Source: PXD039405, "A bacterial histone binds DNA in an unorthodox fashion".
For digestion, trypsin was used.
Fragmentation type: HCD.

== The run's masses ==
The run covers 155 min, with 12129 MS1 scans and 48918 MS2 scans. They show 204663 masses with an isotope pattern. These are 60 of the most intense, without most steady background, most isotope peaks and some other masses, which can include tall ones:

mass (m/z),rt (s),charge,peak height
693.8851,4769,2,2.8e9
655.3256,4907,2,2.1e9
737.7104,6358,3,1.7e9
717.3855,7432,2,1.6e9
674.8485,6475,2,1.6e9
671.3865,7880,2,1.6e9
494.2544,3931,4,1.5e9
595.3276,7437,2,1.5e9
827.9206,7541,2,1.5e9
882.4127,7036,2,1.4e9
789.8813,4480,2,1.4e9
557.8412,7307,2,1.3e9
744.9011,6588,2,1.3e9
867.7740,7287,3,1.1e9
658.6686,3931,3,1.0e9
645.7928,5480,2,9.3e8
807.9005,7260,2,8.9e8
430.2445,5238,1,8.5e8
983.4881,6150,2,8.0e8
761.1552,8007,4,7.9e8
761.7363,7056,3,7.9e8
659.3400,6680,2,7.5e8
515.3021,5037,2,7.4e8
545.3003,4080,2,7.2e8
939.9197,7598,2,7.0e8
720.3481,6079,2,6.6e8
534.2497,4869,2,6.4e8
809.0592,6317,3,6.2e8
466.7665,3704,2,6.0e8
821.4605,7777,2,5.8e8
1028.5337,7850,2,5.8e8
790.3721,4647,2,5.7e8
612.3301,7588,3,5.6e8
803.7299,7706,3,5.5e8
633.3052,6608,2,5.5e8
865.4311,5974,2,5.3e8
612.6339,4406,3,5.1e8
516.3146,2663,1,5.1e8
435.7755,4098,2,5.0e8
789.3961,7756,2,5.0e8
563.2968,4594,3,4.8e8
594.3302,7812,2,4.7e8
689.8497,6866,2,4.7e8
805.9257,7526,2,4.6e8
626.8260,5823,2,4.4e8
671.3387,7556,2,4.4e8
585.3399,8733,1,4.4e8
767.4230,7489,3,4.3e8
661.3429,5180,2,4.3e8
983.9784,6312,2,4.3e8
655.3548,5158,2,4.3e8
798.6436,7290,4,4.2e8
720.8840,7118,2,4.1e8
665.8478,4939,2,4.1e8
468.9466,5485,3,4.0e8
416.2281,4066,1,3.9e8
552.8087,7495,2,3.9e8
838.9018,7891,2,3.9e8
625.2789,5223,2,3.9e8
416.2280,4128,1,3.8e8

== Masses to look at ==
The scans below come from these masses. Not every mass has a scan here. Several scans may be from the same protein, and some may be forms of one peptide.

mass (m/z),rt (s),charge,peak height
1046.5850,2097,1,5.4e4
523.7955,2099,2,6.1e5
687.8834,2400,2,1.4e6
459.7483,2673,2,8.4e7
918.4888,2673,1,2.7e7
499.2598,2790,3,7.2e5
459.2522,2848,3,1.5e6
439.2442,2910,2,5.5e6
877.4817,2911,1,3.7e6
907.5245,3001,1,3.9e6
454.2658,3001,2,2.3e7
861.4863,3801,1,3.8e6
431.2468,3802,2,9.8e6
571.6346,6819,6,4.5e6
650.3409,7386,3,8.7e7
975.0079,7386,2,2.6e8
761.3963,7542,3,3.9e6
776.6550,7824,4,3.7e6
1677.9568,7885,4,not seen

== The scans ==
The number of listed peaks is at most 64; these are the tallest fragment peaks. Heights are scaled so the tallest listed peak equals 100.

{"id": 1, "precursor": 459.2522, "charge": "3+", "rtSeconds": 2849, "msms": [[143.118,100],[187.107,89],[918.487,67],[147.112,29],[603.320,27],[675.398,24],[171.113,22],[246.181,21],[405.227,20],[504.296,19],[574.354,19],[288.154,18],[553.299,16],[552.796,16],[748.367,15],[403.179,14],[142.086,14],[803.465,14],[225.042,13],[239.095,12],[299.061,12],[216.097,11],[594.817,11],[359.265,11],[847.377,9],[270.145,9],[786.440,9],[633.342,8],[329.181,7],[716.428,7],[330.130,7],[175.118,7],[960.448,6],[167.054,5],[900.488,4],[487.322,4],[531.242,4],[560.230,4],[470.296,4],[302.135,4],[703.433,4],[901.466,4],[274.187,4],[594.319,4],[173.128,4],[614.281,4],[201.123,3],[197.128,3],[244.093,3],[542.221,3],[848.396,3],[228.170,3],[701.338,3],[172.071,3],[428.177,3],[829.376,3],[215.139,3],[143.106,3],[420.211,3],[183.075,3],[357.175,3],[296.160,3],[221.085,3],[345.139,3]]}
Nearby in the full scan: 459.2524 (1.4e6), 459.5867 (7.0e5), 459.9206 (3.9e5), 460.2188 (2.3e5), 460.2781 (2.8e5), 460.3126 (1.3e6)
Peak labels: 143.118 a2, 147.112 y1, 171.113 b2, 173.128 int. VT-CO, 201.123 int. VT, 216.097 int. SQ, 228.170 y2-H2O, 244.093 int. DQ, 246.181 y2, 270.145 int. TK(+58.01)-H2O, 288.154 int. TK(+58.01), 302.135 int. K(+58.01)D, 329.181 int. SQI, 345.139 int. DQT, 359.265 y3, 403.179 int. TK(+58.01)D, 470.296 y4-NH3, 487.322 y4, 531.242 int. TK(+58.01)DQ, 552.796 y9^2, 553.299 y9^2 isotope, 574.354 y5, 594.319 y10-H2O^2, 603.320 y10^2, 675.398 y6, 701.338 b6, 786.440 y7-NH3, 803.465 y7, 901.466 y8-NH3, 918.487 y8
Peptide call: AVTK(+58.01)DQTSQIVK
Probability: 0.75
From: Small ribosomal subunit protein uS15 (rpsO, Q6MMS3), if the peptide is right

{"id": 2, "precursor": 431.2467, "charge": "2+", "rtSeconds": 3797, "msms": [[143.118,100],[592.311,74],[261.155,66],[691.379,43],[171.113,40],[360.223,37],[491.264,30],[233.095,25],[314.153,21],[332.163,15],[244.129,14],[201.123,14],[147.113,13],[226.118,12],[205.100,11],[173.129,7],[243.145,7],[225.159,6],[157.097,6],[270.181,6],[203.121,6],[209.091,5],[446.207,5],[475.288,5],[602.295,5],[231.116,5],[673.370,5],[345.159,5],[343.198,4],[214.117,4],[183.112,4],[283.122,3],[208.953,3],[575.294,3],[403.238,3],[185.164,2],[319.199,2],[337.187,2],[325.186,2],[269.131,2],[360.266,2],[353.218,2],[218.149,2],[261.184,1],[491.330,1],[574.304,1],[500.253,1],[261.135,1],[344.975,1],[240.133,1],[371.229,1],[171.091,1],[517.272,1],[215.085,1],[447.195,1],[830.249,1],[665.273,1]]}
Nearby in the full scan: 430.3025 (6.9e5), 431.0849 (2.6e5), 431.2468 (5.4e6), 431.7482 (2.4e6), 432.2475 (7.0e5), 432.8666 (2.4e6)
Peak labels: 143.118 a2, 147.113 y1, 171.113 b2, 173.129 int. VT-CO, 183.112 int. VT-H2O, 201.123 int. VT, 203.121 int. MV-CO, 205.100 int. TM-CO, 214.117 int. VN, 215.085 int. TM-H2O, 231.116 int. MV, 233.095 int. TM, 243.145 y2-H2O, 244.129 y2-NH3, 261.155 y2, 270.181 b3, 314.153 int. VTM-H2O, 332.163 int. VTM, 337.187 y6-H2O^2, 343.198 y3-NH3, 345.159 int. MVN, 353.218 b4-H2O, 360.223 y3, 371.229 b4, 446.207 int. TMVN, 491.264 y4, 574.304 y5-H2O, 592.311 y5, 673.370 y6-H2O, 691.379 y6
Peptide call: GLVTMVNK
Probability: 0.99
From: Small ribosomal subunit protein uS15 (rpsO, Q6MMS3)

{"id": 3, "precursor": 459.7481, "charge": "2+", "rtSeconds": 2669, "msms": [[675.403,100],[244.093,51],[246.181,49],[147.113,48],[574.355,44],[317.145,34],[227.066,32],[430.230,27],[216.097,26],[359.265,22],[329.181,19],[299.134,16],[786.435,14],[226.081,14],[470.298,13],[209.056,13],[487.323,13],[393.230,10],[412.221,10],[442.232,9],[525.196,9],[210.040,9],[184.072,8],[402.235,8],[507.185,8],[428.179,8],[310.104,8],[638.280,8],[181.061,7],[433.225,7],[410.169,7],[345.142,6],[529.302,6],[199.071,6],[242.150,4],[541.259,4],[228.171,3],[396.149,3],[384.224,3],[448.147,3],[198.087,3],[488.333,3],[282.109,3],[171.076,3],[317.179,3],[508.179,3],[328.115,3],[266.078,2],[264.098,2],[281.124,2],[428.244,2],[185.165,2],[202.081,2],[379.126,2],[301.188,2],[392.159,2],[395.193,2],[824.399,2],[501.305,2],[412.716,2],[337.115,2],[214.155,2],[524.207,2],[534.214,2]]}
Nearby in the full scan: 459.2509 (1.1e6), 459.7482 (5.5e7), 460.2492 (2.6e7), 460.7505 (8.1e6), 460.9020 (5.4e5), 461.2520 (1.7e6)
Peak labels: 147.113 y1, 214.155 int. QI-CO, 216.097 a2, 226.081 b2-H2O, 227.066 b2-NH3, 228.171 y2-H2O, 242.150 int. QI, 244.093 b2, 246.181 y2, 317.145 a3, 328.115 b3-NH3, 329.181 int. SQI, 345.142 b3, 359.265 y3, 393.230 y7-H2O^2, 402.235 y7^2, 430.230 int. TSQI, 470.298 y4-NH3, 487.323 y4, 574.355 y5, 675.403 y6, 786.435 y7-NH3
Peptide call: DQTSQIVK
Probability: 0.99
From: Small ribosomal subunit protein uS15 (rpsO, Q6MMS3)

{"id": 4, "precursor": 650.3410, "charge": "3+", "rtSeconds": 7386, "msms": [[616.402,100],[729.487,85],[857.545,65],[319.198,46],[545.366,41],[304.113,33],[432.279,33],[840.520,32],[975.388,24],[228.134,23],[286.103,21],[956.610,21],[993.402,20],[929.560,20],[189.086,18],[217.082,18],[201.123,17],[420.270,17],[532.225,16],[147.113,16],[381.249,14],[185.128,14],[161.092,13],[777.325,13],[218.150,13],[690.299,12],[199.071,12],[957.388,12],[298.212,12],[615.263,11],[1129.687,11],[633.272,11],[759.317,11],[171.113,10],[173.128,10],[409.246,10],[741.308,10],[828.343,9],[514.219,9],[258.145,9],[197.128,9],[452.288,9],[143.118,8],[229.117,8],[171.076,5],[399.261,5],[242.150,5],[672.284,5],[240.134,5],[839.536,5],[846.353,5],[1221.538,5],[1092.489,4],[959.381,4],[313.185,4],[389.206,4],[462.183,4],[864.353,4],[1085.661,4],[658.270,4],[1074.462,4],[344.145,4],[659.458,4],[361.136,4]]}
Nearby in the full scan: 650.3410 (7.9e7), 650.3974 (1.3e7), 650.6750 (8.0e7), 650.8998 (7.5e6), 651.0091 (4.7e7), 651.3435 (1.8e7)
Peak labels: 147.113 y1, 161.092 a2, 171.076 b2-H2O, 185.128 int. IA, 189.086 b2, 199.071 int. DT-H2O, 201.123 y2-NH3, 217.082 int. DT, 218.150 y2, 228.134 int. VQ, 229.117 int. DL, 242.150 int. QI, 286.103 b3-H2O, 298.212 int. IAL, 304.113 b3, 313.185 int. QIA, 319.198 y3, 344.145 int. DLD, 361.136 int. DTGS, 399.261 int. ALLT, 420.270 y8-H2O^2, 432.279 y4, 514.219 b5-H2O, 532.225 b5, 545.366 y5, 615.263 b6-H2O, 616.402 y6, 633.272 b6, 672.284 b7-H2O, 690.299 b7, 729.487 y7, 759.317 b8-H2O, 777.325 b8, 839.536 y8-H2O, 840.520 y8-NH3, 846.353 b9-H2O, 857.545 y8, 864.353 b9, 956.610 y9, 975.388 b10-H2O, 993.402 b10, 1074.462 b11-H2O, 1085.661 y10
Peptide call: TSDLDTGSSEVQIALLTAK
Probability: 0.99
From: Small ribosomal subunit protein uS15 (rpsO, Q6MMS3)

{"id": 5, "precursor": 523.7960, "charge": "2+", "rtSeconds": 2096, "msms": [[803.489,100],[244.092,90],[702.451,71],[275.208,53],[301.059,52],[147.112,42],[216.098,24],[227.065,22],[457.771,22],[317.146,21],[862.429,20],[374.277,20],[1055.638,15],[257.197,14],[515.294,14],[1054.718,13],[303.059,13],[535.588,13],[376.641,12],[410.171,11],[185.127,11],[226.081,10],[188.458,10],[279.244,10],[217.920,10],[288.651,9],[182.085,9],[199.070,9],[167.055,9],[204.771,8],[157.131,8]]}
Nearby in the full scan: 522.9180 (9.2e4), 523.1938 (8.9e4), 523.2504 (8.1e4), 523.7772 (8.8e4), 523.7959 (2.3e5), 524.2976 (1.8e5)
Against scan 3, the neutral mass is about 128.10 Da heavier. The peaks in common include that scan's b2 and y1. Shifted by that mass: scan 3's y2 to 374.277 (y3 here), y5 to 702.451 (y6 here), y6 to 803.489 (y7 here).
Peak labels: 147.112 y1, 216.098 a2, 226.081 b2-H2O, 227.065 b2-NH3, 244.092 b2, 257.197 y2-H2O, 275.208 y2, 317.146 a3, 374.277 y3, 457.771 y8-NH3^2, 702.451 y6, 803.489 y7
Peptide call: DQTSQIVKK
Probability: 0.99
From: Small ribosomal subunit protein uS15 (rpsO, Q6MMS3)

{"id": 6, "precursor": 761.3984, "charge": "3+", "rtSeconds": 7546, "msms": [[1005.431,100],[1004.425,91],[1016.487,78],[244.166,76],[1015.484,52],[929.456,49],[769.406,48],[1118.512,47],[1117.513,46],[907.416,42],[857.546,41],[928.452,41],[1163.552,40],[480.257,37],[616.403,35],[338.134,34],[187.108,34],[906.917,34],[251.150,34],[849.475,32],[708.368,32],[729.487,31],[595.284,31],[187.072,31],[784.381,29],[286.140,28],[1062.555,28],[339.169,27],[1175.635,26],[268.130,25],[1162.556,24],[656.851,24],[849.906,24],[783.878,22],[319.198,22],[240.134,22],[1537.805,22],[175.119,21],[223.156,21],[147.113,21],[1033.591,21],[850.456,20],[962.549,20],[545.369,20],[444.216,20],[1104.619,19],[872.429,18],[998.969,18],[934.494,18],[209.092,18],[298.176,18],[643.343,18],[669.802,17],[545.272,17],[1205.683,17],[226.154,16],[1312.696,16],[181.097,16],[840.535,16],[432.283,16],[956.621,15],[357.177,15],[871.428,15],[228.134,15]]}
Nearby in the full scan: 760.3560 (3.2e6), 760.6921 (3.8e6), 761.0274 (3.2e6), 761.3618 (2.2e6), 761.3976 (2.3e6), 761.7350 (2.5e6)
Peak labels: 147.113 y1, 319.198 y3, 432.283 y4, 545.369 y5, 616.403 y6, 729.487 y7, 857.546 y8, 956.621 y9
Peptide call: FK(+58.01)TSDLDTGSSEVQIALLTAK
Probability: 0.35
From: Small ribosomal subunit protein uS15 (rpsO, Q6MMS3), if the peptide is right

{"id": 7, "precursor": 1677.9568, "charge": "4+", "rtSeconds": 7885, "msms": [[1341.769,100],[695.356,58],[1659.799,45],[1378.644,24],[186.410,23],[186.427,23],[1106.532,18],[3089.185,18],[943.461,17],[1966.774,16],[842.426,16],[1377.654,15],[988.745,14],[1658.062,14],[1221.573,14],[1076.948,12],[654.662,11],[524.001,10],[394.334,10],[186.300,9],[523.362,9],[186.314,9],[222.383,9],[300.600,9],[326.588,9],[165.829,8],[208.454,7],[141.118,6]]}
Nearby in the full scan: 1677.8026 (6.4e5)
Peak labels: no ion series assigned
Peptide call: not identified

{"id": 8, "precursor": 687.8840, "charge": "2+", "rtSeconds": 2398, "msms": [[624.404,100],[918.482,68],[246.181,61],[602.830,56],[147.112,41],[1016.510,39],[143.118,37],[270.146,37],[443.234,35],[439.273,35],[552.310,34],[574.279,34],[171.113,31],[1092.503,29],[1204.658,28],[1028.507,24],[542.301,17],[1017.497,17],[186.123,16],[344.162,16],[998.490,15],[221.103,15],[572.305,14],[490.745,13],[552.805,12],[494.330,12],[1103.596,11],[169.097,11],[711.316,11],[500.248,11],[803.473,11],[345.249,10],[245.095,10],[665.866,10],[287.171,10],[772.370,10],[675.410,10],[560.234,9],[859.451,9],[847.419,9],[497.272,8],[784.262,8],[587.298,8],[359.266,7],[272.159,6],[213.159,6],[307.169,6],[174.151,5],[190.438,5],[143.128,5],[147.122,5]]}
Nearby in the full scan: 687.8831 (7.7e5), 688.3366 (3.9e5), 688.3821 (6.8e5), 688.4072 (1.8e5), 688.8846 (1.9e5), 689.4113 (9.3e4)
Relative to scan 3, the neutral mass is about 456.27 Da heavier. Shared peaks include that scan's y1, y2, y3 and y6.
Peak labels: 143.118 a2, 147.112 y1, 171.113 b2, 213.159 int. IV, 246.181 y2, 272.159 b3, 287.171 int. TK(+57.02), 359.266 y3, 439.273 b4-H2O, 500.248 b9-NH3^2, 552.310 y9^2, 572.305 b5, 602.830 y10^2, 675.410 y6, 803.473 y7, 918.482 y8, 998.490 b9-H2O, 1016.510 b9, 1103.596 y9, 1204.658 y10
Peptide call: AVTK(+57.02)DQTSQIVK
Probability: 0.75
From: Small ribosomal subunit protein uS15 (rpsO, Q6MMS3), if the peptide is right

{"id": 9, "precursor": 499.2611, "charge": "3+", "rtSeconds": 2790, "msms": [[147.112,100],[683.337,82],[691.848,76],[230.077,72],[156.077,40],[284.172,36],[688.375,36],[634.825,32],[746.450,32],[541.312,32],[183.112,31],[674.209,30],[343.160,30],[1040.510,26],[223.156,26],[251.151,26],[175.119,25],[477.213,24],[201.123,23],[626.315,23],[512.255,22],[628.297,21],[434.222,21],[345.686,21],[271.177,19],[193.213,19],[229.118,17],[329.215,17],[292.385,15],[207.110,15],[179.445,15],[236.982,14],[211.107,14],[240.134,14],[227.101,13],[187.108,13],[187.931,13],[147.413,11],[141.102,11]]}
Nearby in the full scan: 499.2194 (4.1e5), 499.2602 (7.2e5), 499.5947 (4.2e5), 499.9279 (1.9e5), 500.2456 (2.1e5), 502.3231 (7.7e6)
Peak labels: 147.112 y1, 201.123 int. DL-CO, 211.107 b2-NH3, 229.118 int. DL, 230.077 int. ND, 284.172 y2, 343.160 b3, 512.255 y8-NH3^2, 541.312 y4, 626.315 y10-NH3^2, 634.825 y10^2, 683.337 y11-NH3^2, 688.375 y5, 691.848 y11^2, 1040.510 y8
Peptide call: INDLTNHFAK(+58.01)HK
Probability: 0.75
From: Small ribosomal subunit protein uS15 (rpsO, Q6MMS3), if the peptide is right

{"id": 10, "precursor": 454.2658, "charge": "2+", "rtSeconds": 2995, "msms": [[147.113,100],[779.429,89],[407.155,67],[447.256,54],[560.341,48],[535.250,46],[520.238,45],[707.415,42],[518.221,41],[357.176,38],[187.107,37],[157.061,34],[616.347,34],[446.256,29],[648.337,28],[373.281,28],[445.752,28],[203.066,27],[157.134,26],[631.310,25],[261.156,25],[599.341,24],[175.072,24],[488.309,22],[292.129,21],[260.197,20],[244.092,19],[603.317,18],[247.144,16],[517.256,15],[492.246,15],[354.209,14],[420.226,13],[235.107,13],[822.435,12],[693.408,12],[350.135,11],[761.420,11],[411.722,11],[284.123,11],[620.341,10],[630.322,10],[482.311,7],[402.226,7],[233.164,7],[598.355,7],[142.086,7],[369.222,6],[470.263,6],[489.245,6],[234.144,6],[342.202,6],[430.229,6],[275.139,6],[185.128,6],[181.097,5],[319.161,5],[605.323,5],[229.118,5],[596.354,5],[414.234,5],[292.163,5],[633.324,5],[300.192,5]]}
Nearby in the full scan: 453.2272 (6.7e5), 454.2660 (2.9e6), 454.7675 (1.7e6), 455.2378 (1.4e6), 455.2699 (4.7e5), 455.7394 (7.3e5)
Peak labels: 147.113 y1, 260.197 y2, 275.139 b2-NH3, 292.163 b2, 342.202 int. DLI, 357.176 int. QDL, 373.281 y3, 407.155 int. YQD, 420.226 b3, 445.752 p-NH3^2, 446.256 p-NH3^2 isotope, 470.263 int. QDLI, 488.309 y4, 518.221 b4-NH3, 520.238 int. YQDL, 535.250 b4, 598.355 y5-H2O, 599.341 y5-NH3, 620.341 a5, 630.322 b5-H2O, 631.310 b5-NH3, 648.337 b5, 761.420 b6, 779.429 y6
Peptide call: KYQDLIK
Probability: 0.99
From: Small ribosomal subunit protein uS15 (rpsO, Q6MMS3)

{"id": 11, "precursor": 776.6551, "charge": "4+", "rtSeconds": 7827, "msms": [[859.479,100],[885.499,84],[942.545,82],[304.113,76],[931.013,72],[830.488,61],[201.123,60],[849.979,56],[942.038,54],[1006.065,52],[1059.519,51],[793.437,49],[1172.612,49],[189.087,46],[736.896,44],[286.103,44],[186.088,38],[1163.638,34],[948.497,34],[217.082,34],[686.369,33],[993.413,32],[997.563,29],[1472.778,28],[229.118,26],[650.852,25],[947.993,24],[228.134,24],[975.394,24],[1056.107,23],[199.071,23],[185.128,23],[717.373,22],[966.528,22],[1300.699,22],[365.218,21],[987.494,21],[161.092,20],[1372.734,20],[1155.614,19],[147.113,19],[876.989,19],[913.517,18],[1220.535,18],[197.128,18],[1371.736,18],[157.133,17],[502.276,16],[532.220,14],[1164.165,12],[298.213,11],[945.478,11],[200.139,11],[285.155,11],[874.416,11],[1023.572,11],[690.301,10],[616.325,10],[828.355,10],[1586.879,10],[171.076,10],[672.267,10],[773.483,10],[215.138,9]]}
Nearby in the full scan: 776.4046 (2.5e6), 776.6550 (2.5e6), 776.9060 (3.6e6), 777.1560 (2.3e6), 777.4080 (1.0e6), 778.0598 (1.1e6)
Peak labels: 147.113 y1, 157.133 int. IA-CO, 161.092 a2, 171.076 b2-H2O, 185.128 int. IA, 189.087 b2, 197.128 int. LT-H2O, 199.071 int. DT-H2O, 200.139 y2-H2O, 201.123 y2-NH3, 215.138 int. LT, 217.082 int. DT, 228.134 int. VQ, 229.118 int. DL, 286.103 b3-H2O, 298.213 int. IAL, 304.113 b3, 365.218 y3, 502.276 y4, 532.220 b5, 616.325 y5, 650.852 y11^2, 686.369 y12^2, 690.301 b7, 717.373 y6, 736.896 y13^2, 793.437 y14^2, 849.979 y15^2, 876.989 y16-NH3^2, 885.499 y16^2, 942.038 y17^2, 942.545 y17^2 isotope, 945.478 y8, 975.394 b10-H2O, 997.563 y18-NH3^2, 1006.065 y18^2, 1059.519 y9, 1163.638 y21^2, 1172.612 y10, 1220.535 b12, 1300.699 y11, 1371.736 y12, 1372.734 y12 isotope, 1472.778 y13
Peptide call: TSDLDTGSSEVQIALLTAKINDLTNHFAK via the M+1 peak
Probability: 0.99
From: Small ribosomal subunit protein uS15 (rpsO, Q6MMS3)

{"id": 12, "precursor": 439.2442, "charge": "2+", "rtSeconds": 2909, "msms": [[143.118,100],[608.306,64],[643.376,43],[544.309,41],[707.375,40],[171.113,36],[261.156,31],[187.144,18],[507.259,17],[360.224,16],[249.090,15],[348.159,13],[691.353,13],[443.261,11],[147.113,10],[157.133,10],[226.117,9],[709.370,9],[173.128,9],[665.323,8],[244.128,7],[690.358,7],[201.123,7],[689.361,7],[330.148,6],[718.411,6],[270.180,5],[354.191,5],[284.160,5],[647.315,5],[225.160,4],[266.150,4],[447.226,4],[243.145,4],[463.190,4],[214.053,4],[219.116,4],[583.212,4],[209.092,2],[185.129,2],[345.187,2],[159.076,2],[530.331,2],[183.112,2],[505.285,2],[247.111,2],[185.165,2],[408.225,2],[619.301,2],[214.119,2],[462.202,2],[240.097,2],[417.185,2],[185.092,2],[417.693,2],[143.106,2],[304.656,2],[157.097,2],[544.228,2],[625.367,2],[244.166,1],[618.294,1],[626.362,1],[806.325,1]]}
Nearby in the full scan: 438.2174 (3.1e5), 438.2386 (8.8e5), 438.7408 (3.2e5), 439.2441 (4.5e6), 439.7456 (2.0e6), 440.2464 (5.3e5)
Relative to scan 2, this peptide measures about 16.00 Da heavier. Recurring here: that scan's b2, b3, y1, y2 and y3. Moved by the same mass: scan 2's y4 to 507.259, y5 to 608.306, y6 to 707.375.
Peak labels: 143.118 a2, 147.113 y1, 171.113 b2, 173.128 int. VT-CO, 183.112 int. VT-H2O, 201.123 int. VT, 214.119 int. VN, 219.116 int. M(+15.99)V-CO, 243.145 y2-H2O, 244.128 y2-NH3, 247.111 int. M(+15.99)V, 249.090 int. TM(+15.99), 261.156 y2, 270.180 b3, 304.656 y5^2, 330.148 int. VTM(+15.99)-H2O, 345.187 y6-H2O^2, 348.159 int. VTM(+15.99), 354.191 y6^2, 360.224 y3, 443.261 y4-CH4SO, 447.226 int. VTM(+15.99)V, 462.202 int. TM(+15.99)VN, 507.259 y4, 544.309 y5-CH4SO, 608.306 y5, 643.376 y6-CH4SO, 689.361 y6-H2O, 707.375 y6
Peptide call: GLVTM(+15.99)VNK
Probability: 0.99
From: Small ribosomal subunit protein uS15 (rpsO, Q6MMS3)

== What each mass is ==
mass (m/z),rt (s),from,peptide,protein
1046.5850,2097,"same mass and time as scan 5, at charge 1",DQTSQIVKK,rpsO
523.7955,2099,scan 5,DQTSQIVKK,rpsO
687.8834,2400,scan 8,AVTK(+57.02)DQTSQIVK (uncertain),"rpsO, if the peptide is right"
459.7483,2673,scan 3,DQTSQIVK,rpsO
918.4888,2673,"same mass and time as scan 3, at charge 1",DQTSQIVK,rpsO
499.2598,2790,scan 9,INDLTNHFAK(+58.01)HK (uncertain),"rpsO, if the peptide is right"
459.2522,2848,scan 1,AVTK(+58.01)DQTSQIVK (uncertain),"rpsO, if the peptide is right"
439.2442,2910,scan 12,GLVTM(+15.99)VNK,rpsO
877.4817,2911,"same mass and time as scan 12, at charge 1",GLVTM(+15.99)VNK,rpsO
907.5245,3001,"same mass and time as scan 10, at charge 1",KYQDLIK,rpsO
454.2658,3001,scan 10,KYQDLIK,rpsO
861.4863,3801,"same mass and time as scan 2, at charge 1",GLVTMVNK,rpsO
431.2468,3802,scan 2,GLVTMVNK,rpsO
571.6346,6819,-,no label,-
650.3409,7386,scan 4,TSDLDTGSSEVQIALLTAK,rpsO
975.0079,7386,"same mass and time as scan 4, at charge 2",TSDLDTGSSEVQIALLTAK,rpsO
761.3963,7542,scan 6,FK(+58.01)TSDLDTGSSEVQIALLTAK (only a guess),"rpsO, if the peptide is right"
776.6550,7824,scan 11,TSDLDTGSSEVQIALLTAKINDLTNHFAK via the M+1 peak,rpsO
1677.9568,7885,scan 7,no label,-

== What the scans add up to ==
- Scans 2, 3, 4, 5, 10, 11 and 12: 6 peptides of Small ribosomal subunit protein uS15 (rpsO, Q6MMS3). These scans cover residues 6-14, 17-45, 55-62 and 77-83 of its 89 residues. Scans 1, 6, 8 and 9 may belong here too.